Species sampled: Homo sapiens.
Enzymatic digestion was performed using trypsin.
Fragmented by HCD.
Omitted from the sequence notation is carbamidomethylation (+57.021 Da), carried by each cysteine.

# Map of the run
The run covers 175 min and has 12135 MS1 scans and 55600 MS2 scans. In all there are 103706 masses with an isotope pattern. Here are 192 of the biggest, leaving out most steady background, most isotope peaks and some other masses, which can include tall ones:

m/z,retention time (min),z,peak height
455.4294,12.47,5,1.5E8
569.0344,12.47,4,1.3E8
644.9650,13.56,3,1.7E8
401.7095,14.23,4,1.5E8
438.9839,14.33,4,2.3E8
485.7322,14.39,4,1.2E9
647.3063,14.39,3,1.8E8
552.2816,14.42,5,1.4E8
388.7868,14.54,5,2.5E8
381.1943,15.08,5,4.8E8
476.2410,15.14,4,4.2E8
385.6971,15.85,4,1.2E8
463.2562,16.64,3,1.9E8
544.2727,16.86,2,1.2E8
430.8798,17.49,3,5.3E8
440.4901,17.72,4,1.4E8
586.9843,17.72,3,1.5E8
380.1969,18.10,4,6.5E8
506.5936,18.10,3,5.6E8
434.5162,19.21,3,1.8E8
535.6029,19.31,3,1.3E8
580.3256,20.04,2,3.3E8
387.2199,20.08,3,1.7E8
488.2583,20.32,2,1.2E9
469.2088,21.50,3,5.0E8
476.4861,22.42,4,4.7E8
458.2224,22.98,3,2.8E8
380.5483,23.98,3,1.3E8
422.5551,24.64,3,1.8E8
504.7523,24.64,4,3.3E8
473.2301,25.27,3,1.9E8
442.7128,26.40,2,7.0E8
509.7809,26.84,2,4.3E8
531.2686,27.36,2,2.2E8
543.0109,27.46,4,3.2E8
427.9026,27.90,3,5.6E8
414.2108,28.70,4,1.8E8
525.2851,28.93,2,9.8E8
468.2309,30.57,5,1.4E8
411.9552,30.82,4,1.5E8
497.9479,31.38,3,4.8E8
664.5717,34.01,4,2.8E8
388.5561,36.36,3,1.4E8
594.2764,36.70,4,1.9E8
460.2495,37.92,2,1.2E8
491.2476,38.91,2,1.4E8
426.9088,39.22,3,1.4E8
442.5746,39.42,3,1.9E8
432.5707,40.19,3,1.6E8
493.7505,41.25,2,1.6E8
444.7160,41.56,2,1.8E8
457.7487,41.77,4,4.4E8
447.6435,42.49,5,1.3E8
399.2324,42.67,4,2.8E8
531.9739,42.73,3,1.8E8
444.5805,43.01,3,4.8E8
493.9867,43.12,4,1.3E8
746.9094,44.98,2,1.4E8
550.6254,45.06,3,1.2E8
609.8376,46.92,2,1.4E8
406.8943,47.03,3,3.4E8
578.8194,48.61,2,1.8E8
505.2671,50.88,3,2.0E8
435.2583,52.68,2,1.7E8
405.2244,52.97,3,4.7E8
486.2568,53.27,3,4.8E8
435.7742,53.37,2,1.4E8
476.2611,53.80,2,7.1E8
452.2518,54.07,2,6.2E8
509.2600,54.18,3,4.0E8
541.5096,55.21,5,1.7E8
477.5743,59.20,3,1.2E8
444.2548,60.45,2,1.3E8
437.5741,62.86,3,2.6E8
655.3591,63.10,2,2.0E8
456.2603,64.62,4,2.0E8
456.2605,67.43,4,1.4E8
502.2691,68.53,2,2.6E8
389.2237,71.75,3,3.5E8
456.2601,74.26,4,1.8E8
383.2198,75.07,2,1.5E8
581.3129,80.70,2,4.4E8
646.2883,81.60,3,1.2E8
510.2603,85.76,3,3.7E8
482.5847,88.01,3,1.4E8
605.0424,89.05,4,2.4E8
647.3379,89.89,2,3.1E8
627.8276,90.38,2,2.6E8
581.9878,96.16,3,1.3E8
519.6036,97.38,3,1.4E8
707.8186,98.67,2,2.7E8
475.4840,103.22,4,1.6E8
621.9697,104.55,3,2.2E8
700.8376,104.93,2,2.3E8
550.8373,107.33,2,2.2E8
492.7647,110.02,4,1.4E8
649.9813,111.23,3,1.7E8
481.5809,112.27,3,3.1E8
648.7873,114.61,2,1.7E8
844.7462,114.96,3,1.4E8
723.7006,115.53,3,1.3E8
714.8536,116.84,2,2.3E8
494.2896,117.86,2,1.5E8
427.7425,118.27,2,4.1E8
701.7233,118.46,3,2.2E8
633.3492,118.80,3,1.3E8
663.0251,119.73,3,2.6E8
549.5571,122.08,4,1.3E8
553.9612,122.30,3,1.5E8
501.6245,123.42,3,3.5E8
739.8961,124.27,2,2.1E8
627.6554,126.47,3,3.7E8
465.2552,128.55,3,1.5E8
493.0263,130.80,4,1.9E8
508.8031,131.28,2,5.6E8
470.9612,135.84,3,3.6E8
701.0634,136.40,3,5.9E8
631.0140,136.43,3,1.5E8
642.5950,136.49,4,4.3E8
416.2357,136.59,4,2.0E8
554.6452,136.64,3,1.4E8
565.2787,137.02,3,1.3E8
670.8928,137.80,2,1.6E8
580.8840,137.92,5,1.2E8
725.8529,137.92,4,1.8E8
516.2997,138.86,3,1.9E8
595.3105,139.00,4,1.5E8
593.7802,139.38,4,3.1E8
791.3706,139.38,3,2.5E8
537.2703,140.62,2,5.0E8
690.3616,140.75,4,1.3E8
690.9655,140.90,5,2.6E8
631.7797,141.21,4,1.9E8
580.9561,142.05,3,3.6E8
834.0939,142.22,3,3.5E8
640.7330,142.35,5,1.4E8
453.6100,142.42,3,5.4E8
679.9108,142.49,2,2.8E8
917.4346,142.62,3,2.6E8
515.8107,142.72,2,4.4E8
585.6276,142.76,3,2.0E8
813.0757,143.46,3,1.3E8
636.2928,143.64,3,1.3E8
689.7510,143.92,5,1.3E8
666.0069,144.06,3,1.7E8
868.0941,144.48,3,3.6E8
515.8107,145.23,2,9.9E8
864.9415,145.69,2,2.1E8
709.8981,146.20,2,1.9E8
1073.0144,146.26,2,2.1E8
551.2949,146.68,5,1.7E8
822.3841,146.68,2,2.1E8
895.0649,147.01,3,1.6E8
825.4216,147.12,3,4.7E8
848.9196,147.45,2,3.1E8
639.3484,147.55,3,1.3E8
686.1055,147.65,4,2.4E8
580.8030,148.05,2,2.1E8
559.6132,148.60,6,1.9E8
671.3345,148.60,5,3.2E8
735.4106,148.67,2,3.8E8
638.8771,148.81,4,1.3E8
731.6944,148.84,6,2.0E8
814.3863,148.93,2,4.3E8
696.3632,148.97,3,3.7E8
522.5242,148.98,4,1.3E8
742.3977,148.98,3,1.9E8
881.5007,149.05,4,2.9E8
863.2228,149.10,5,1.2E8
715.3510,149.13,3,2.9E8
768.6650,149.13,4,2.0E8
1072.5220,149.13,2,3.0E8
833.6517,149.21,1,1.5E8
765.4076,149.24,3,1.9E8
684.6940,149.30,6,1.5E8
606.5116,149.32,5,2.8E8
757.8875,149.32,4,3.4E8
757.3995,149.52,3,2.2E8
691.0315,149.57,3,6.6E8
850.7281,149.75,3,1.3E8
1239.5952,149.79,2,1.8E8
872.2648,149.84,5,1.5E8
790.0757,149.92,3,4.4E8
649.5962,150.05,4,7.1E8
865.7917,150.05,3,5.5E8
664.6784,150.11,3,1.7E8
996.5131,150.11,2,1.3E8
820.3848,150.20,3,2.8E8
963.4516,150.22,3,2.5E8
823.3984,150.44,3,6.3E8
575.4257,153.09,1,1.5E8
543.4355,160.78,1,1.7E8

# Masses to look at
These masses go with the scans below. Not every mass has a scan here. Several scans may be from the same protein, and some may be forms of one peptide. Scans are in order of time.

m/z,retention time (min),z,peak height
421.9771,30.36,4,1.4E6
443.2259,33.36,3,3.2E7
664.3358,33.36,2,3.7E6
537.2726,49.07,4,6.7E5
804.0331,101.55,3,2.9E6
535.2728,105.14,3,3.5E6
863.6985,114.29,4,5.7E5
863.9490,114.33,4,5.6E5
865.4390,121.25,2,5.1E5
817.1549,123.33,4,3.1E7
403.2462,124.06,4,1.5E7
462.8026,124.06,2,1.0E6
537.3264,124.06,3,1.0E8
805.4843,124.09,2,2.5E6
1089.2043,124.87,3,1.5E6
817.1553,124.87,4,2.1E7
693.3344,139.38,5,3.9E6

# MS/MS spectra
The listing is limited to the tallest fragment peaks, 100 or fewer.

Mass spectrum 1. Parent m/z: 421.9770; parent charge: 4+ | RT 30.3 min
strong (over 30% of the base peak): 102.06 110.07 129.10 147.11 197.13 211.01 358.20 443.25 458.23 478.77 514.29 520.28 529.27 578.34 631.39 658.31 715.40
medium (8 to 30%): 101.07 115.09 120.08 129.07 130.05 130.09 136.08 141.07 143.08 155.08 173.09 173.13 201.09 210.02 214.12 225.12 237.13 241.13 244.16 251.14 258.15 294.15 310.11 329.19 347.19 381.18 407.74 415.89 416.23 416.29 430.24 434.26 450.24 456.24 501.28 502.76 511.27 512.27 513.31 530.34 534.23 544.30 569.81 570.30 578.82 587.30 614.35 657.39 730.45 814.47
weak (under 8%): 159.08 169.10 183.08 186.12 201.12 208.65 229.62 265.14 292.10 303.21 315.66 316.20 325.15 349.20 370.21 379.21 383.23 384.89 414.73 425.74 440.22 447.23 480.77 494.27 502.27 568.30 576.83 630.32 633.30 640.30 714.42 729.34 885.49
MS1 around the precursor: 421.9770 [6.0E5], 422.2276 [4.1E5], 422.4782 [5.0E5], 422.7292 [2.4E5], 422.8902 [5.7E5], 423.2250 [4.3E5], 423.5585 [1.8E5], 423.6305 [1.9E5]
Peaks accounted for: 147.11 [y1 +K]; 578.34 [y5]; 715.40 [y6 +H]; 358.20 [y6++]; 814.47 [y7 +V]; 407.74 [y7++]; 443.25 [y8++ +A]; 478.77 [y9++ +A]; 514.29 [y10++ +A]; 578.82 [y11++ +E]; 258.15 [b2 +TR]; 329.19 [b3 +A]; 458.23 [b4 +E]; 229.62 [b4++]; 529.27 [b5 +A]; 265.14 [b5++]; 658.31 [b6 +E]; 729.34 [b7 +A]; 129.10 [y1-H2O]; 130.09 [y1-NH3]; 569.81 [y11-H2O++]; 570.30 [y11-NH3++]; 241.13 [b2-NH3]; 440.22 [b4-H2O]; 640.30 [b6-H2O]; 430.24 [a4]; 501.28 [a5]; 630.32 [a6]; 101.07 [int GA-CO]; 115.09 [int AA-CO]; 129.07 [int GA]; 143.08 [int AA]; 173.09 [int AE-CO]; 183.08 [int AE-H2O]; 201.09 [int AE]; 214.12 [int AAA]; 237.13 [int VH]; 294.15 [int VHG]; 379.21 [int AAVH]; 102.06 [imm. E]; 110.07 [imm. H]; 120.08 [imm. F]
Top hit: TRAEAEAAAVHGARFK (secure, 99%)

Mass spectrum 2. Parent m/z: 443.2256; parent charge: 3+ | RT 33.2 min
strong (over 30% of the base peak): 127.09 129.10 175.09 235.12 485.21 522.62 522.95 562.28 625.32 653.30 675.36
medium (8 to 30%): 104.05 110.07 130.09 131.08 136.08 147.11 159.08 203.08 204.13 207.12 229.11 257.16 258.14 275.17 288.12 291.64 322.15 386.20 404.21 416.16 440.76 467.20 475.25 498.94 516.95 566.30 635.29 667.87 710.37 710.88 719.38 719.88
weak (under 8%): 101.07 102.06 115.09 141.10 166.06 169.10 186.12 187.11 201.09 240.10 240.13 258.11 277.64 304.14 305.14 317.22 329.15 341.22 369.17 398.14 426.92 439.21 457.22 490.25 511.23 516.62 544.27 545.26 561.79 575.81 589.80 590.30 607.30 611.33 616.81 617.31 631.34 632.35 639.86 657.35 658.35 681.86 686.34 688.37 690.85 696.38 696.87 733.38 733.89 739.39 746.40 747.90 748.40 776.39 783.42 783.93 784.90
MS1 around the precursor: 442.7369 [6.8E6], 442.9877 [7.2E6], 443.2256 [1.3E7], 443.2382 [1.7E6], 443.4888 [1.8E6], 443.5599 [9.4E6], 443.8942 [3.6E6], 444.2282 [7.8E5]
Peaks accounted for: 147.11 [y1 +K]; 275.17 [y2 +Q]; 404.21 [y3 +E]; 475.25 [y4 +A]; 562.28 [y5 +S]; 675.36 [y6 +L]; 746.40 [y7 +A]; 235.12 [b2 +PH]; 322.15 [b3 +S]; 485.21 [b4 +Y]; 291.64 [b5++ +P]; 653.30 [b6 +A]; 129.10 [y1-H2O]; 130.09 [y1-NH3]; 257.16 [y2-H2O]; 258.14 [y2-NH3]; 386.20 [y3-H2O]; 544.27 [y5-H2O]; 545.26 [y5-NH3]; 657.35 [y6-H2O]; 607.30 [y11-NH3++]; 304.14 [b3-H2O]; 467.20 [b4-H2O]; 635.29 [b6-H2O]; 207.12 [a2]; 457.22 [a4]; 288.12 [int SAE]; 329.15 [int AEQ]; 101.07 [imm. Q]; 102.06 [imm. E]; 110.07 [imm. H]; 136.08 [imm. Y]
Top hit: PHSYPALSAEQK (secure, 99%)

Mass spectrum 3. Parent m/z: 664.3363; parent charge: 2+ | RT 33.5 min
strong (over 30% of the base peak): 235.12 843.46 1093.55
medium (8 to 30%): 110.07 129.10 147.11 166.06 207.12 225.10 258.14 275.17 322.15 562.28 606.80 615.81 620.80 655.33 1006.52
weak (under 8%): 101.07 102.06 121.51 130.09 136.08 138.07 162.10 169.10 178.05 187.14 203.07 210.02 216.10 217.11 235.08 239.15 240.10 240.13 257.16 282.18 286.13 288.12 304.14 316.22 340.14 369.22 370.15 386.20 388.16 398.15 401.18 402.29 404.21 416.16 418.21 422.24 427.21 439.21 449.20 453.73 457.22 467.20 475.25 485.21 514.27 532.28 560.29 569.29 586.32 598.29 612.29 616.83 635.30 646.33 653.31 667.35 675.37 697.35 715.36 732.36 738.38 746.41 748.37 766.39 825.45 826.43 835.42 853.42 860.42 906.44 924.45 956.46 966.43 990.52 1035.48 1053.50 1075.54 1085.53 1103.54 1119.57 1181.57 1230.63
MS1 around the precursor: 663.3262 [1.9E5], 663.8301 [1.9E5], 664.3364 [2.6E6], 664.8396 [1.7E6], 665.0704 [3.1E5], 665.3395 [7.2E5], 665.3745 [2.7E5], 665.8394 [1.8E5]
Same neutral mass as scan 2, in a different charge state and at about the same time. Recurring here: that scan's b6, y1, y2, y3, y4, y5, y6 and y7.
Peaks accounted for: 147.11 [y1 +K]; 275.17 [y2 +Q]; 404.21 [y3 +E]; 475.25 [y4 +A]; 562.28 [y5 +S]; 675.37 [y6 +L]; 746.41 [y7 +A]; 843.46 [y8 +P]; 422.24 [y8++]; 1006.52 [y9 +Y]; 1093.55 [y10 +S]; 615.81 [y11++ +H]; 235.12 [b2 +PH]; 322.15 [b3 +S]; 485.21 [b4 +Y]; 653.31 [b6 +PA]; 766.39 [b7 +L]; 853.42 [b8 +S]; 427.21 [b8++]; 924.45 [b9 +A]; 1053.50 [b10 +E]; 1181.57 [b11 +Q]; 129.10 [y1-H2O]; 130.09 [y1-NH3]; 257.16 [y2-H2O]; 258.14 [y2-NH3]; 386.20 [y3-H2O]; 825.45 [y8-H2O]; 826.43 [y8-NH3]; 1075.54 [y10-H2O]; 606.80 [y11-H2O++]; 217.11 [b2-H2O]; 304.14 [b3-H2O]; 467.20 [b4-H2O]; 635.30 [b6-H2O]; 748.37 [b7-H2O]; 835.42 [b8-H2O]; 418.21 [b8-H2O++]; 906.44 [b9-H2O]; 453.73 [b9-H2O++]; 1035.48 [b10-H2O]; 207.12 [a2]; 457.22 [a4]; 655.33 [parent-H2O++]; 169.10 [int PA]; 225.10 [int HS]; 282.18 [int PAL]; 288.12 [int SAE]; 369.22 [int PALS]; 370.15 [int HSY-H2O]; 388.16 [int HSY]; 569.29 [int PALSAE]; 101.07 [imm. Q]; 102.06 [imm. E]; 110.07 [imm. H]; 136.08 [imm. Y]
Top hit: PHSYPALSAEQK (secure, 99%)

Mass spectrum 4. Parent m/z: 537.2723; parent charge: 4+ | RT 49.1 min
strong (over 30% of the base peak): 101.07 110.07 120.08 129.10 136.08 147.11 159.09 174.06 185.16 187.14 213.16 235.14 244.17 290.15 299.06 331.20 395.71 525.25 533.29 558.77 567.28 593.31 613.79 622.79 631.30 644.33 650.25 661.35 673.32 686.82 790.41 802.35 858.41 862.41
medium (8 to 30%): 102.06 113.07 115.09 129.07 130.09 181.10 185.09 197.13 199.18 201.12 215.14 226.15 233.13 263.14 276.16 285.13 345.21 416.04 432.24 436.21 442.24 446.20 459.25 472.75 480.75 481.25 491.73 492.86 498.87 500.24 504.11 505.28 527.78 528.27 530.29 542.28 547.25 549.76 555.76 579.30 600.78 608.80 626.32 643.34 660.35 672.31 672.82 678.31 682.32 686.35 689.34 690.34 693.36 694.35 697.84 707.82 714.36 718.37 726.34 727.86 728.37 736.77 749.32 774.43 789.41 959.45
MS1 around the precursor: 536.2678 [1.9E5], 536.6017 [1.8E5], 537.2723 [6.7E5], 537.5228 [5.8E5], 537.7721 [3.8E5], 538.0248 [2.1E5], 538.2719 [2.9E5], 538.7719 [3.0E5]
Peaks accounted for: 147.11 [y1 +K]; 244.17 [y2 +P]; 331.20 [y3 +S]; 432.24 [y4 +T]; 533.29 [y5 +T]; 661.35 [y6 +Q]; 774.43 [y7 +L]; 263.14 [b2 +VY]; 436.21 [b6++]; 558.77 [b9++ +GST]; 622.79 [b10++ +Q]; 686.82 [b11++ +Q]; 129.10 [y1-H2O]; 130.09 [y1-NH3]; 226.15 [y2-H2O]; 643.34 [y6-H2O]; 644.33 [y6-NH3]; 549.76 [b9-H2O++]; 613.79 [b10-H2O++]; 678.31 [b11-NH3++]; 235.14 [a2]; 101.07 [imm. Q]; 102.06 [imm. E]; 110.07 [imm. H]; 136.08 [imm. Y]; 159.09 [imm. W]
Top hit: VYWHREGSTQQLQTTSPK (secure, 99%)

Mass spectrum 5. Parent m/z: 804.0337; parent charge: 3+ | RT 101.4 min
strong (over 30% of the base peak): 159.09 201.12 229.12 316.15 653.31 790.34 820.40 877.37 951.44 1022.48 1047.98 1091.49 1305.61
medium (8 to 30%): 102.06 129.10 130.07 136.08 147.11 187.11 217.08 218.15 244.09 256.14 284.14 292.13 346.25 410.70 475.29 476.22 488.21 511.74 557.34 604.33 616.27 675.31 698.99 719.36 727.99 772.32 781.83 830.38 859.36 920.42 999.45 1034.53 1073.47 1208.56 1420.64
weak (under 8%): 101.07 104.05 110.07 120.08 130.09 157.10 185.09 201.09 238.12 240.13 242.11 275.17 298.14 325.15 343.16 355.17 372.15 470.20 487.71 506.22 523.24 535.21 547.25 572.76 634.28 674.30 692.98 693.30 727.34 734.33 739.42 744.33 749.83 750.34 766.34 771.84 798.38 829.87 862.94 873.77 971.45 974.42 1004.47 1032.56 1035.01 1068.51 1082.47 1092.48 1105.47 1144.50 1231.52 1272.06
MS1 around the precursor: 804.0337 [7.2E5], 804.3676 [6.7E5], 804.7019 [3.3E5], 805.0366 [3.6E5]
Peaks accounted for: 147.11 [y1 +K]; 218.15 [y2 +A]; 346.25 [y3 +K]; 475.29 [y4 +E]; 604.33 [y5 +E]; 719.36 [y6 +D]; 820.40 [y7 +T]; 410.70 [y7++]; 951.44 [y8 +M]; 476.22 [y8++]; 1022.48 [y9 +A]; 511.74 [y9++]; 1208.56 [y10 +W]; 1305.61 [y11 +P]; 653.31 [y11++]; 1420.64 [y12 +D]; 999.45 [y17++]; 1047.98 [y18++ +P]; 698.99 [y18+++]; 1091.49 [y19++ +S]; 727.99 [y19+++]; 229.12 [b2 +VE]; 316.15 [b3 +S]; 734.33 [b7]; 1105.47 [b10 +QQD]; 129.10 [y1-H2O]; 130.09 [y1-NH3]; 1004.47 [y9-H2O]; 766.34 [y13-NH3++]; 829.87 [y14-H2O++]; 830.38 [y14-NH3++]; 298.14 [b3-H2O]; 201.12 [a2]; 157.10 [int SP-CO]; 185.09 [int SP]; 217.08 [int ES]; 242.11 [int SPG]; 244.09 [int QD]; 256.14 [int PW-CO]; 284.14 [int PW]; 292.13 [int YQ]; 343.16 [int SPGT]; 355.17 [int PWA]; 372.15 [int QQD]; 470.20 [int DPWA]; 535.21 [int YQQD]; 547.25 [int PGTYQ]; 675.31 [int PGTYQQ]; 101.07 [imm. Q]; 102.06 [imm. E]; 104.05 [imm. M]; 136.08 [imm. Y]; 159.09 [imm. W]
Top hit: VESPGTYQQDPWAMTDEEKAK (secure, 99%)

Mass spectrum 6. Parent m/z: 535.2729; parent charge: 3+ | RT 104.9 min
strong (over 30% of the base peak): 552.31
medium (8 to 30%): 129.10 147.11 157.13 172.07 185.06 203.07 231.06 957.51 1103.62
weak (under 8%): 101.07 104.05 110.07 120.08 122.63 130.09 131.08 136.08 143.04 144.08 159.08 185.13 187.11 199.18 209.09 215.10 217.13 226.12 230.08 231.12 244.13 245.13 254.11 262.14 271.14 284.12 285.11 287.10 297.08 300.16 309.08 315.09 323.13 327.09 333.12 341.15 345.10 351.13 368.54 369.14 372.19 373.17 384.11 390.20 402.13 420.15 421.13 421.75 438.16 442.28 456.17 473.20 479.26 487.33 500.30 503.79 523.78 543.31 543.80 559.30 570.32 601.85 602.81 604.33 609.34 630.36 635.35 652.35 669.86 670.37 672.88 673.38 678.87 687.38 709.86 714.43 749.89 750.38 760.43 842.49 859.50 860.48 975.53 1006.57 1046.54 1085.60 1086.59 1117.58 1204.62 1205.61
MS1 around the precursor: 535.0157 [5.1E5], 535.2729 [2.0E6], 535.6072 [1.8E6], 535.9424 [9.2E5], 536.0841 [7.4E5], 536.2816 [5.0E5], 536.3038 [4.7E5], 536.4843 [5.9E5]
Peaks accounted for: 147.11 [y1 +K]; 262.14 [y2 +D]; 390.20 [y3 +Q]; 604.33 [y5 +TI]; 760.43 [y6 +R]; 859.50 [y7 +V]; 1006.57 [y8 +F]; 503.79 [y8++]; 1103.62 [y9 +P]; 552.31 [y9++]; 601.85 [y10++ +V]; 630.36 [y11++ +G]; 687.38 [y12++ +N]; 231.06 [b2 +DD]; 345.10 [b3 +N]; 402.13 [b4 +G]; 129.10 [y1-H2O]; 130.09 [y1-NH3]; 244.13 [y2-H2O]; 372.19 [y3-H2O]; 373.17 [y3-NH3]; 1085.60 [y9-H2O]; 1086.59 [y9-NH3]; 543.31 [y9-H2O++]; 543.80 [y9-NH3++]; 678.87 [y12-NH3++]; 327.09 [b3-H2O]; 384.11 [b4-H2O]; 203.07 [a2]; 144.08 [int NG-CO]; 172.07 [int NG]; 217.13 [int PF-CO]; 230.08 [int DN]; 245.13 [int PF]; 271.14 [int NGV]; 287.10 [int DNG]; 500.30 [int PFVR]; 714.43 [int PFVRTI]; 101.07 [imm. Q]; 120.08 [imm. F]
Top hit: DDNGVPFVRTIQDK (secure, 99%)

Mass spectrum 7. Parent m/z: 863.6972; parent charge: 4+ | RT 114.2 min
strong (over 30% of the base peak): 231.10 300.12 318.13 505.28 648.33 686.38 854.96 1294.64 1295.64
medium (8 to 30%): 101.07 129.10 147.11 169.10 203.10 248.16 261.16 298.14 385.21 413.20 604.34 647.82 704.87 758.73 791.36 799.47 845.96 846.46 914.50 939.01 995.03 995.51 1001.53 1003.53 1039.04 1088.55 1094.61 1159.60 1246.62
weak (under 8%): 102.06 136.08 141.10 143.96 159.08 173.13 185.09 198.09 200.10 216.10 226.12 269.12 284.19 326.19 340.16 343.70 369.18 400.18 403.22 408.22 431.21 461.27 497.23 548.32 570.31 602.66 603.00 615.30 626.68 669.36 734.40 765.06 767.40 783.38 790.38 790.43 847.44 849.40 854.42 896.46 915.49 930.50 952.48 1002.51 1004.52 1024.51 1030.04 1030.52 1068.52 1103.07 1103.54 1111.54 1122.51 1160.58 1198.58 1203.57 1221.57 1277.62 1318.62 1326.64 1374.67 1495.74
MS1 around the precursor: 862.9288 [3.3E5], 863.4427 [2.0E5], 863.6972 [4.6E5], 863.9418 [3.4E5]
Peaks accounted for: 147.11 [y1 +K]; 248.16 [y2 +T]; 461.27 [y4 +NV]; 686.38 [y6 +PQ]; 343.70 [y6++]; 799.47 [y7 +L]; 914.50 [y8 +D]; 1001.53 [y9 +S]; 1088.55 [y10 +S]; 1159.60 [y11 +A]; 1246.62 [y12 +S]; 1374.67 [y13 +Q]; 216.10 [b2 +QS]; 1094.61 [b10]; 790.43 [b15++]; 854.96 [b16++ +E]; 570.31 [b16+++]; 602.66 [b17+++ +P]; 939.01 [b18++ +A]; 1003.53 [b19++ +E]; 669.36 [b19+++]; 1039.04 [b20++ +A]; 1103.07 [b21++ +Q]; 1326.64 [b26++]; 1495.74 [b29++ +LPQ]; 129.10 [y1-H2O]; 615.30 [y12-NH3++]; 198.09 [b2-H2O]; 298.14 [b3-NH3]; 845.96 [b16-H2O++]; 846.46 [b16-NH3++]; 930.50 [b18-NH3++]; 995.03 [b19-NH3++]; 1030.04 [b20-H2O++]; 1030.52 [b20-NH3++]; 101.07 [a1]; 340.16 [int PQN]; 369.18 [int PAEA]; 400.18 [int AEAQ]; 413.20 [int SDLP]; 431.21 [int STIE]; 497.23 [int PAEAQ]; 102.06 [imm. E]; 603.00 [b17+++ 13C]
Top hit: QSVKERLGPVPSSTIEPAEAQSASSDLPQNVTK selected as M+1 (secure, 99%)

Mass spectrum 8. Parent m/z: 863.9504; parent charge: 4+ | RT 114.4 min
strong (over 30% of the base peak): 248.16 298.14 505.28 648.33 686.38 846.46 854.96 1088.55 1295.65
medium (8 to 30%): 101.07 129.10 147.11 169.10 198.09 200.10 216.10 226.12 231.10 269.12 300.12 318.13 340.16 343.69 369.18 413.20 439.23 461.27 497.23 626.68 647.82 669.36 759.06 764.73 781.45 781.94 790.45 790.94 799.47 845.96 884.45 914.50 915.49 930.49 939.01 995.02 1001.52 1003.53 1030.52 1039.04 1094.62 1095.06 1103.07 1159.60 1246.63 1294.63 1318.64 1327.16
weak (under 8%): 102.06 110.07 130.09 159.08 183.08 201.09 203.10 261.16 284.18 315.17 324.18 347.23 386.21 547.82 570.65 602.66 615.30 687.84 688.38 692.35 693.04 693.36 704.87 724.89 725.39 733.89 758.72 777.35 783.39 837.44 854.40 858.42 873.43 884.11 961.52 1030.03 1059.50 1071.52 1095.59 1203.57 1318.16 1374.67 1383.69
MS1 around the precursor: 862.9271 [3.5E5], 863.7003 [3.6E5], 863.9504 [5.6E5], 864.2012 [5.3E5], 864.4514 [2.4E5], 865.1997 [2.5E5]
Peaks accounted for: 147.11 [y1 +K]; 248.16 [y2 +T]; 347.23 [y3 +V]; 461.27 [y4 +N]; 686.38 [y6 +PQ]; 343.69 [y6++]; 799.47 [y7 +L]; 914.50 [y8 +D]; 1001.52 [y9 +S]; 1088.55 [y10 +S]; 1159.60 [y11 +A]; 1246.63 [y12 +S]; 1374.67 [y13 +Q]; 687.84 [y13++]; 216.10 [b2 +QS]; 315.17 [b3 +V]; 1094.62 [b10]; 547.82 [b10++]; 733.89 [b14++]; 790.45 [b15++ +I]; 854.96 [b16++ +E]; 602.66 [b17+++ +P]; 939.01 [b18++ +A]; 1003.53 [b19++ +E]; 669.36 [b19+++]; 1039.04 [b20++ +A]; 693.04 [b20+++]; 1103.07 [b21++ +Q]; 764.73 [b22+++ +S]; 129.10 [y1-H2O]; 130.09 [y1-NH3]; 781.45 [y7-H2O]; 1071.52 [y10-NH3]; 615.30 [y12-NH3++]; 198.09 [b2-H2O]; 298.14 [b3-NH3]; 724.89 [b14-H2O++]; 725.39 [b14-NH3++]; 781.94 [b15-NH3++]; 845.96 [b16-H2O++]; 846.46 [b16-NH3++]; 930.49 [b18-NH3++]; 995.02 [b19-NH3++]; 1030.03 [b20-H2O++]; 1030.52 [b20-NH3++]; 1318.16 [b26-NH3++]; 101.07 [a1]; 159.08 [int SA]; 169.10 [int PA]; 183.08 [int AE-H2O]; 200.10 [int AQ]; 201.09 [int AE]; 226.12 [int PQ]; 340.16 [int PQN]; 369.18 [int PAEA]; 413.20 [int SDLP]; 439.23 [int PQNV]; 497.23 [int PAEAQ]; 102.06 [imm. E]
Top hit: QSVKERLGPVPSSTIEPAEAQSASSDLPQNVTK selected as M+2 (secure, 99%)

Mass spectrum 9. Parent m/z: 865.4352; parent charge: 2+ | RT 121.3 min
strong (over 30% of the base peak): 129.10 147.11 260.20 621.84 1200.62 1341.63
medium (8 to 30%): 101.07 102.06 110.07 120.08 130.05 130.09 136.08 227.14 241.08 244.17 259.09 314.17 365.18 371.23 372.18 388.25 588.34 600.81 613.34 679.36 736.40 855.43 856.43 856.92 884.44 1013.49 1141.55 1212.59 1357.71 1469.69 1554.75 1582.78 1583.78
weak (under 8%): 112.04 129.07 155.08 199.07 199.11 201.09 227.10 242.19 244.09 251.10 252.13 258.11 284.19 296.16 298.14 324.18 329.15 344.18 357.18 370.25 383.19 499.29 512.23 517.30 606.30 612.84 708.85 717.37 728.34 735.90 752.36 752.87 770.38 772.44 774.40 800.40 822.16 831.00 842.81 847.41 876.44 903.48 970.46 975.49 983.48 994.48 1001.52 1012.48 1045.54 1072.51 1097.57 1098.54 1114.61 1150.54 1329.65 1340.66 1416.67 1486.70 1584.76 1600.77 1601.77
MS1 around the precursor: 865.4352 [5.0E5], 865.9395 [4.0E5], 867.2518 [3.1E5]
Peaks accounted for: 147.11 [y1 +K]; 244.17 [y2 +P]; 772.44 [y6]; 903.48 [y7 +M]; 1200.62 [y10 +PAE]; 600.81 [y10++]; 1329.65 [y11 +E]; 708.85 [y12++ +S]; 752.36 [y13++ +S]; 227.14 [b2 +(ac)-AL]; 314.17 [b3 +S]; 1486.70 [b13]; 129.10 [y1-H2O]; 130.09 [y1-NH3]; 800.40 [y14-NH3++]; 296.16 [b3-H2O]; 383.19 [b4-H2O]; 512.23 [b5-H2O]; 1469.69 [b13-NH3]; 856.43 [parent-H2O++]; 856.92 [parent-NH3++]; 298.14 [int EPA]; 101.07 [imm. Q]; 102.06 [imm. E]; 120.08 [imm. F]; 752.87 [y13++ 13C]
Top hit: (ac)-ALSSEPAEMPRQFPK (secure, 99%)

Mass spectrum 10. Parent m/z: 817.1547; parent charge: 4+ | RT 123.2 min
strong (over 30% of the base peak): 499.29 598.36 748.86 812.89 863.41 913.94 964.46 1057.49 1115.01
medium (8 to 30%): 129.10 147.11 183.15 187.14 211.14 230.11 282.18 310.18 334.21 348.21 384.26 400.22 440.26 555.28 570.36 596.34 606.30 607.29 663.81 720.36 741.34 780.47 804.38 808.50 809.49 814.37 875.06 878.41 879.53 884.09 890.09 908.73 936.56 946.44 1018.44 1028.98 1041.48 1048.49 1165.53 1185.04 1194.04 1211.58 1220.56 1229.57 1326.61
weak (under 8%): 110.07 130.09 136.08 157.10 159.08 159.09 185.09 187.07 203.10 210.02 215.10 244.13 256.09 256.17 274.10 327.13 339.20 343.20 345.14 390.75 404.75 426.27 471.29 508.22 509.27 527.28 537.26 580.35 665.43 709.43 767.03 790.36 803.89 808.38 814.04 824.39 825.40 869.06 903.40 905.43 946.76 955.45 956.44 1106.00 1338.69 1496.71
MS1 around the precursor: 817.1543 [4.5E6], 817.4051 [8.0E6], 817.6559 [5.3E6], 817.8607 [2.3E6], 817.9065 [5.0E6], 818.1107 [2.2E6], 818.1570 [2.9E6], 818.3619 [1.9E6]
Peaks accounted for: 147.11 [y1 +K]; 310.18 [y2 +Y]; 509.27 [y4 +AQ]; 825.40 [y6 +RC]; 1041.48 [y8 +SE]; 1211.58 [y10 +GL]; 606.30 [y10++]; 1326.61 [y11 +D]; 663.81 [y11++]; 1496.71 [y13 +GL]; 748.86 [y13++]; 812.89 [y14++ +Q]; 863.41 [y15++ +T]; 913.94 [y16++ +T]; 964.46 [y17++ +T]; 1028.98 [y18++ +E]; 1057.49 [y19++ +G]; 1115.01 [y20++ +D]; 1165.53 [y21++ +T]; 1194.04 [y22++ +G]; 1229.57 [y23++ +A]; 890.09 [y25+++ +PL]; 215.10 [b2 +VD]; 343.20 [b3 +K]; 400.22 [b4 +G]; 499.29 [b5 +V]; 598.36 [b6 +V]; 348.21 [b7++ +P]; 404.75 [b8++ +L]; 879.53 [b9 +A]; 440.26 [b9++]; 936.56 [b10 +G]; 1338.69 [b14]; 129.10 [y1-H2O]; 130.09 [y1-NH3]; 808.38 [y6-NH3]; 803.89 [y14-H2O++]; 804.38 [y14-NH3++]; 905.43 [y16-NH3++]; 955.45 [y17-H2O++]; 1048.49 [y19-H2O++]; 1106.00 [y20-H2O++]; 1185.04 [y22-H2O++]; 1220.56 [y23-H2O++]; 580.35 [b6-H2O]; 339.20 [b7-H2O++]; 471.29 [a5]; 570.36 [a6]; 157.10 [int GV]; 159.08 [int GT]; 183.15 [int PL-CO]; 185.09 [int TT-H2O]; 187.07 [int GE]; 203.10 [int TT]; 211.14 [int PL]; 230.11 [int TQ]; 244.13 [int DK]; 256.09 [int GTD-H2O]; 256.17 [int GVV]; 274.10 [int GTD]; 282.18 [int PLA]; 345.14 [int AGTD]; 384.26 [int KGVV]; 555.28 [int PLAGTD]; 136.08 [imm. Y]
Top hit: VDKGVVPLAGTDGETTTQGLDGLSERCAQYK (secure, 99%)

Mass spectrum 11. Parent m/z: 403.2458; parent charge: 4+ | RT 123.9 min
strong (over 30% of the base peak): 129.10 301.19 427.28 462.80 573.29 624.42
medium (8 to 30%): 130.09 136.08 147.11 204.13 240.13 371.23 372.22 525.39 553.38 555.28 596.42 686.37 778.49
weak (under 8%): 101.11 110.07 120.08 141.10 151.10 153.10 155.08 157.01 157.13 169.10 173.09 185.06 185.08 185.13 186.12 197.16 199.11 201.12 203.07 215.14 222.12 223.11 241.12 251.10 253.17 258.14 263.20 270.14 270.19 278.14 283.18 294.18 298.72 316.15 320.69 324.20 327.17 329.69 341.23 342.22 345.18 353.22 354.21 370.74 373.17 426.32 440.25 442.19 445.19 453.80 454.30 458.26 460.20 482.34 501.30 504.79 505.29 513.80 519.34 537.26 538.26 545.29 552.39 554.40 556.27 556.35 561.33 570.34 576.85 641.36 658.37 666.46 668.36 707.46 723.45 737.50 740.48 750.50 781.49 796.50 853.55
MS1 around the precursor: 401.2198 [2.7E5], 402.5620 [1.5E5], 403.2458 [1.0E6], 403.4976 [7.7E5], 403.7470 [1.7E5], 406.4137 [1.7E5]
Peaks accounted for: 147.11 [y1 +K]; 204.13 [y2 +G]; 301.19 [y3 +P]; 151.10 [y3++]; 372.22 [y4 +A]; 740.48 [y7 +RIV]; 370.74 [y7++]; 427.28 [y8++ +L]; 462.80 [y9++ +A]; 519.34 [y10++ +I]; 576.85 [y11++ +D]; 258.14 [b2 +KE]; 371.23 [b3 +L]; 458.26 [b4 +S]; 573.29 [b5 +D]; 686.37 [b6 +I]; 513.80 [b9++ +ALR]; 570.34 [b10++ +I]; 129.10 [y1-H2O]; 130.09 [y1-NH3]; 186.12 [y2-H2O]; 283.18 [y3-H2O]; 723.45 [y7-NH3]; 240.13 [b2-H2O]; 241.12 [b2-NH3]; 353.22 [b3-H2O]; 440.25 [b4-H2O]; 555.28 [b5-H2O]; 278.14 [b5-H2O++]; 668.36 [b6-H2O]; 504.79 [b9-H2O++]; 505.29 [b9-NH3++]; 561.33 [b10-H2O++]; 101.11 [a1]; 545.29 [a5]; 658.37 [a6]; 141.10 [int AP-CO]; 155.08 [int PG]; 157.13 [int IA-CO]; 169.10 [int AP]; 185.06 [int SD-H2O]; 185.13 [int IA]; 201.12 [int LS]; 203.07 [int SD]; 270.19 [int LR]; 316.15 [int LSD]; 341.23 [int ALR]; 445.19 [int ELSD]; 482.34 [int LRIV]
Top hit: KELSDIALRIVAPGK (secure, 99%)

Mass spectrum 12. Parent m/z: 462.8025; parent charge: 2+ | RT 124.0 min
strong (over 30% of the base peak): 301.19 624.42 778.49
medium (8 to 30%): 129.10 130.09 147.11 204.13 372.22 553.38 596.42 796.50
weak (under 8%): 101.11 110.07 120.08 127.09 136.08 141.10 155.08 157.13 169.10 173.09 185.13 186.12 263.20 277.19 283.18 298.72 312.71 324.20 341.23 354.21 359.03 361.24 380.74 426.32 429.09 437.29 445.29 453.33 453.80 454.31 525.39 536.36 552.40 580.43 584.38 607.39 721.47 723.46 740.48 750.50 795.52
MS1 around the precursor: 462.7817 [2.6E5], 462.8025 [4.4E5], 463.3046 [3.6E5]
Compared with scan 11, this peptide measures about 685.36 Da lighter. The two peak together, so the shorter may have broken off the longer in the ion source. Shared peaks include that scan's y1, y2, y3, y4 and y7.
Peaks accounted for: 147.11 [y1 +K]; 204.13 [y2 +G]; 301.19 [y3 +P]; 372.22 [y4 +A]; 584.38 [y6 +IV]; 740.48 [y7 +R]; 185.13 [b2 +AL]; 341.23 [b3 +R]; 454.31 [b4 +I]; 553.38 [b5 +V]; 277.19 [b5++]; 624.42 [b6 +A]; 312.71 [b6++]; 721.47 [b7 +P]; 361.24 [b7++]; 778.49 [b8 +G]; 129.10 [y1-H2O]; 130.09 [y1-NH3]; 186.12 [y2-H2O]; 283.18 [y3-H2O]; 354.21 [y4-H2O]; 723.46 [y7-NH3]; 324.20 [b3-NH3]; 437.29 [b4-NH3]; 536.36 [b5-NH3]; 607.39 [b6-NH3]; 380.74 [b8-H2O++]; 157.13 [a2]; 426.32 [a4]; 525.39 [a5]; 596.42 [a6]; 750.50 [a8]; 453.80 [parent-H2O++]; 127.09 [int PG-CO]; 141.10 [int AP-CO]; 155.08 [int PG]; 169.10 [int AP]; 101.11 [imm. K]
Top hit: ALRIVAPGK (secure, 99%)

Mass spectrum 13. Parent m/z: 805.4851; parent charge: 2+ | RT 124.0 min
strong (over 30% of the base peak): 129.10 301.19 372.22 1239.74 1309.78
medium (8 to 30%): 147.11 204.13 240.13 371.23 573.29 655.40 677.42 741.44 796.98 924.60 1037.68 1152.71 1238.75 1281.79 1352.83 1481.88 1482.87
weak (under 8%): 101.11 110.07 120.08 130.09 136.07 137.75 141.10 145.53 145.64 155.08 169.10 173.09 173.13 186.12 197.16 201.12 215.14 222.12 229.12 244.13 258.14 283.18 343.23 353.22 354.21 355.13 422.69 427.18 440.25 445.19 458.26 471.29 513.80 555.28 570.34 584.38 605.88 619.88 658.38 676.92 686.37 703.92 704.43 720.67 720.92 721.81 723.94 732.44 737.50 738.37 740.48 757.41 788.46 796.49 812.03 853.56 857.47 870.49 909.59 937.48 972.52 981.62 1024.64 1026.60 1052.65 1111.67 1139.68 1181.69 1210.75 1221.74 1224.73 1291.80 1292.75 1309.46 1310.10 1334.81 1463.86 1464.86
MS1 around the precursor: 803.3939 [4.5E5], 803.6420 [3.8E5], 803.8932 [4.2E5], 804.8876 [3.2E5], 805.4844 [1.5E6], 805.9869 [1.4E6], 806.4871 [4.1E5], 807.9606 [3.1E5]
Same neutral mass as scan 11, at another charge and at about the same time. The peaks in common include that scan's b6, b9++, b10++, y1, y2, y3, y4 and y7.
Peaks accounted for: 147.11 [y1 +K]; 204.13 [y2 +G]; 301.19 [y3 +P]; 372.22 [y4 +A]; 471.29 [y5 +V]; 584.38 [y6 +I]; 740.48 [y7 +R]; 853.56 [y8 +L]; 924.60 [y9 +A]; 1037.68 [y10 +I]; 1152.71 [y11 +D]; 1239.74 [y12 +S]; 1352.83 [y13 +L]; 676.92 [y13++]; 1481.88 [y14 +E]; 741.44 [y14++]; 258.14 [b2 +KE]; 371.23 [b3 +L]; 458.26 [b4 +S]; 573.29 [b5 +D]; 686.37 [b6 +I]; 757.41 [b7 +A]; 870.49 [b8 +L]; 1026.60 [b9 +R]; 513.80 [b9++]; 1139.68 [b10 +I]; 570.34 [b10++]; 1238.75 [b11 +V]; 619.88 [b11++]; 1309.78 [b12 +A]; 655.40 [b12++]; 703.92 [b13++ +P]; 1463.86 [b14 +G]; 129.10 [y1-H2O]; 130.09 [y1-NH3]; 186.12 [y2-H2O]; 283.18 [y3-H2O]; 354.21 [y4-H2O]; 1334.81 [y13-H2O]; 240.13 [b2-H2O]; 353.22 [b3-H2O]; 440.25 [b4-H2O]; 555.28 [b5-H2O]; 1292.75 [b12-NH3]; 101.11 [a1]; 343.23 [a3]; 1210.75 [a11]; 1281.79 [a12]; 796.49 [parent-H2O++]; 796.98 [parent-NH3++]; 141.10 [int AP-CO]; 155.08 [int PG]; 169.10 [int AP]; 173.13 [int LS-CO]; 201.12 [int LS]; 229.12 [int DI]; 445.19 [int ELSD]; 677.42 [y13++ 13C]; 704.43 [b13++ 13C]; 1464.86 [b14 13C]; 1482.87 [y14 13C]
Top hit: KELSDIALRIVAPGK (secure, 99%)

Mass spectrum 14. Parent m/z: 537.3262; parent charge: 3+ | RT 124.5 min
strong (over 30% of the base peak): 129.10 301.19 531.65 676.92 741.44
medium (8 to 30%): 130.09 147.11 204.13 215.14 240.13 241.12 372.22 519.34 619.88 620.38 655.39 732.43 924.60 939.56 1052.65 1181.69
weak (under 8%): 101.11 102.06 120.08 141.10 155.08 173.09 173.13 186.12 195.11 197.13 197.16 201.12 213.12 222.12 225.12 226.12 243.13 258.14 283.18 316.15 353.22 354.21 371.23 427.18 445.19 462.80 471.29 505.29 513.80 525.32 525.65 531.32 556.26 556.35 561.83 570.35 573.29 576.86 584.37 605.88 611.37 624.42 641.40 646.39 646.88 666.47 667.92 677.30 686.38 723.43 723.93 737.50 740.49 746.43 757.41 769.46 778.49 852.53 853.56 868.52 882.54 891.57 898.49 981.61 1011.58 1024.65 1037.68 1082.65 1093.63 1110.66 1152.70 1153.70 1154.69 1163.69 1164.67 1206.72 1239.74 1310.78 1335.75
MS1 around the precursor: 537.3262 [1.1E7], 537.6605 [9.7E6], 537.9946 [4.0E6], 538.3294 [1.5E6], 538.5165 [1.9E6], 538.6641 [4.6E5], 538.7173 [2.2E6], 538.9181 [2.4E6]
The same neutral mass as scan 13, at another charge and at about the same time. Shared peaks include scan 13's y6, y8, y9, y10, y11, y12, y13++ and y14++.
Peaks accounted for: 147.11 [y1 +K]; 204.13 [y2 +G]; 301.19 [y3 +P]; 372.22 [y4 +A]; 471.29 [y5 +V]; 584.37 [y6 +I]; 853.56 [y8 +LR]; 924.60 [y9 +A]; 462.80 [y9++]; 1037.68 [y10 +I]; 519.34 [y10++]; 1152.70 [y11 +D]; 576.86 [y11++]; 1239.74 [y12 +S]; 620.38 [y12++]; 676.92 [y13++ +L]; 741.44 [y14++ +E]; 258.14 [b2 +KE]; 371.23 [b3 +L]; 573.29 [b5 +SD]; 686.38 [b6 +I]; 757.41 [b7 +A]; 513.80 [b9++ +LR]; 570.35 [b10++ +I]; 619.88 [b11++ +V]; 655.39 [b12++ +A]; 732.43 [b14++ +PG]; 129.10 [y1-H2O]; 130.09 [y1-NH3]; 186.12 [y2-H2O]; 283.18 [y3-H2O]; 667.92 [y13-H2O++]; 240.13 [b2-H2O]; 241.12 [b2-NH3]; 353.22 [b3-H2O]; 556.26 [b5-NH3]; 505.29 [b9-NH3++]; 561.83 [b10-NH3++]; 611.37 [b11-NH3++]; 646.39 [b12-H2O++]; 646.88 [b12-NH3++]; 723.43 [b14-H2O++]; 101.11 [a1]; 531.32 [parent-H2O+++]; 531.65 [parent-NH3+++]; 155.08 [int PG]; 173.13 [int LS-CO]; 201.12 [int LS]; 215.14 [int EL-CO]; 225.12 [int EL-H2O]; 226.12 [int APG]; 243.13 [int EL]; 316.15 [int LSD]; 445.19 [int ELSD]; 102.06 [imm. E]
Top hit: KELSDIALRIVAPGK (secure, 99%)

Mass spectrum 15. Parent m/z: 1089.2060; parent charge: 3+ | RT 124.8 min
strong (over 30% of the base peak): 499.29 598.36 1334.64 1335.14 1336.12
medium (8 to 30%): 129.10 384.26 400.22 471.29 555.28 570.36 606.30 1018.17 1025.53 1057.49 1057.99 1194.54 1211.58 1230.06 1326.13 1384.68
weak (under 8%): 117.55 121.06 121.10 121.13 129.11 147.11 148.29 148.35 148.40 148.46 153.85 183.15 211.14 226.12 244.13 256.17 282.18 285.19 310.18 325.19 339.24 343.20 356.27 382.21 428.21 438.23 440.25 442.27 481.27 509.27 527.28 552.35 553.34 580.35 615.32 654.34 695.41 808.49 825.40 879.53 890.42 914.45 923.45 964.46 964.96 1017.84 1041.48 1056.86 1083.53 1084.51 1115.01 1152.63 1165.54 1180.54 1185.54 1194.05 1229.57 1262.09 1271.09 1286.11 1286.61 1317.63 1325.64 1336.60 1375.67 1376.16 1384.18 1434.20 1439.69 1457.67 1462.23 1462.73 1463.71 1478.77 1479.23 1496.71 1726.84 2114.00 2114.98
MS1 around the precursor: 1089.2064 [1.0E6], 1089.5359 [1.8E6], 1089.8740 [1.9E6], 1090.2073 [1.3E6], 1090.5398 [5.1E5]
Same neutral mass as scan 10, in a different charge state, but 2 min later. Recurring here: that scan's y10++, y13, y17++, y19++, y20++, y21++, y22++ and y23++.
Peaks accounted for: 147.11 [y1 +K]; 310.18 [y2 +Y]; 438.23 [y3 +Q]; 509.27 [y4 +A]; 825.40 [y6 +RC]; 1041.48 [y8 +SE]; 1211.58 [y10 +GL]; 606.30 [y10++]; 1439.69 [y12 +LD]; 1496.71 [y13 +G]; 964.46 [y17++]; 2114.00 [y19 +GE]; 1057.49 [y19++]; 1115.01 [y20++ +D]; 1165.54 [y21++ +T]; 1194.05 [y22++ +G]; 1229.57 [y23++ +A]; 1286.11 [y24++ +L]; 1334.64 [y25++ +P]; 1384.18 [y26++ +V]; 1017.84 [y29+++ +KGV]; 343.20 [b3 +VDK]; 400.22 [b4 +G]; 499.29 [b5 +V]; 598.36 [b6 +V]; 695.41 [b7 +P]; 808.49 [b8 +L]; 879.53 [b9 +A]; 1152.63 [b12 +GTD]; 1194.54 [y10-NH3]; 1185.54 [y22-NH3++]; 1325.64 [y25-H2O++]; 1326.13 [y25-NH3++]; 325.19 [b3-H2O]; 382.21 [b4-H2O]; 481.27 [b5-H2O]; 580.35 [b6-H2O]; 471.29 [a5]; 570.36 [a6]; 1083.53 [parent-NH3+++]; 211.14 [int PL]; 244.13 [int DK]; 256.17 [int GVV]; 282.18 [int PLA]; 285.19 [int KGV]; 384.26 [int KGVV]; 440.25 [int PLAGT]; 555.28 [int PLAGTD]; 964.96 [y17++ 13C]; 1057.99 [y19++ 13C]; 1286.61 [y24++ 13C]; 1335.14 [y25++ 13C]; 1384.68 [y26++ 13C]
Top hit: VDKGVVPLAGTDGETTTQGLDGLSERCAQYK (secure, 99%)

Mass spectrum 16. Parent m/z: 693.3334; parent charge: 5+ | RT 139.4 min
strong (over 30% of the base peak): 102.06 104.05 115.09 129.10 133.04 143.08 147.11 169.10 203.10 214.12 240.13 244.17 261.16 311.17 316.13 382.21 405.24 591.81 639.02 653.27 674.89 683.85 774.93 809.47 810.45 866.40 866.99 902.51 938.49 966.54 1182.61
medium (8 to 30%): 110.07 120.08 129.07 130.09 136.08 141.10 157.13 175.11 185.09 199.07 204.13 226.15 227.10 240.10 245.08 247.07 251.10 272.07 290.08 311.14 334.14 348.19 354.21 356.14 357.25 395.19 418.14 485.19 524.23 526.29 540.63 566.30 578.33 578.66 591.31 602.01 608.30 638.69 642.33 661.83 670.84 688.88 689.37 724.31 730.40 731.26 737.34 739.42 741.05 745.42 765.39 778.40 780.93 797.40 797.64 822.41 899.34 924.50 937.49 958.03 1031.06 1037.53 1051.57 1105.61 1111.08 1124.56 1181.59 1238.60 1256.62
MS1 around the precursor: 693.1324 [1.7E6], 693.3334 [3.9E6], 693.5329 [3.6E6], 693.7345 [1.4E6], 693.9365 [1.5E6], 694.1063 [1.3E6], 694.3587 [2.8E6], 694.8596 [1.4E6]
Peaks accounted for: 147.11 [y1 +K]; 244.17 [y2 +P]; 357.25 [y3 +L]; 809.47 [y7]; 405.24 [y7++]; 924.50 [y8 +D]; 674.89 [y12++]; 739.42 [y13++ +E]; 774.93 [y14++ +A]; 810.45 [y15++ +A]; 540.63 [y15+++]; 866.99 [y16++ +L]; 578.33 [y16+++]; 902.51 [y17++ +A]; 602.01 [y17+++]; 966.54 [y18++ +Q]; 1031.06 [y19++ +E]; 1111.08 [y20++ +C]; 741.05 [y20+++]; 822.41 [y22+++ +DE]; 143.08 [b2 +AA]; 214.12 [b3 +A]; 311.17 [b4 +P]; 382.21 [b5 +A]; 608.30 [b7 +PE]; 737.34 [b8 +E]; 866.40 [b9 +E]; 129.10 [y1-H2O]; 130.09 [y1-NH3]; 226.15 [y2-H2O]; 1105.61 [y10-H2O]; 958.03 [y18-NH3++]; 115.09 [a2]; 354.21 [a5]; 141.10 [int AP-CO]; 169.10 [int AP]; 227.10 [int PE]; 240.13 [int AAP]; 245.08 [int DE]; 247.07 [int MD]; 272.07 [int EC-H2O]; 290.08 [int EC]; 356.14 [int PEE]; 395.19 [int PAPE]; 418.14 [int CEQ]; 485.19 [int PEEE]; 524.23 [int PAPEE]; 731.26 [int PEEEMD]; 102.06 [imm. E]; 104.05 [imm. M]; 110.07 [imm. H]; 120.08 [imm. F]; 133.04 [imm. C(cam)]; 578.66 [y16+++ 13C]
Top hit: AAAPAPEEEMDECEQALAAEPKAKDPFAHLPK selected as M+1 (secure, 99%)

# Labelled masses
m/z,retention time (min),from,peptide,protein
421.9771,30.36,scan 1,TRAEAEAAAVHGARFK,RBM26
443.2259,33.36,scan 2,PHSYPALSAEQK,ALDOC
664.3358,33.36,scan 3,PHSYPALSAEQK,ALDOC
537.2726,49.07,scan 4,VYWHREGSTQQLQTTSPK,RBM26
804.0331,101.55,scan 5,VESPGTYQQDPWAMTDEEKAK,AIP
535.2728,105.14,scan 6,DDNGVPFVRTIQDK,ALDOC
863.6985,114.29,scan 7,QSVKERLGPVPSSTIEPAEAQSASSDLPQNVTK selected as M+1,RBM26
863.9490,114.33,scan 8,QSVKERLGPVPSSTIEPAEAQSASSDLPQNVTK selected as M+2,RBM26
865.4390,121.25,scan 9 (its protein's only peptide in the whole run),(ac)-ALSSEPAEMPRQFPK,AMPD3 (rests on one peptide)
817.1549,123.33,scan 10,VDKGVVPLAGTDGETTTQGLDGLSERCAQYK,ALDOC
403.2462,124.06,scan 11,KELSDIALRIVAPGK,ALDOC
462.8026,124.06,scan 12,ALRIVAPGK,ALDOC
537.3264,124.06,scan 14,KELSDIALRIVAPGK,ALDOC
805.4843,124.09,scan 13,KELSDIALRIVAPGK,ALDOC
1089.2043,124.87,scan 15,VDKGVVPLAGTDGETTTQGLDGLSERCAQYK,ALDOC
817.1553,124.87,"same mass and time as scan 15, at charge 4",VDKGVVPLAGTDGETTTQGLDGLSERCAQYK,ALDOC
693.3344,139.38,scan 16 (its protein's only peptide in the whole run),AAAPAPEEEMDECEQALAAEPKAKDPFAHLPK selected as M+1,EEF1G (rests on one peptide)

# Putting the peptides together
- Scans 1, 4, 7 and 8: 3 peptides of RNA-binding protein 26 (RBM26, Q5T8P6). These scans cover residues 601-618, 634-666 and 934-949 of its 1007 residues.
- Scans 2, 3, 6, 10, 11, 12, 13, 14 and 15: 5 peptides of Fructose-bisphosphate aldolase C (ALDOC, P09972). These scans cover residues 2-28, 88-101 and 109-139 of its 364 residues.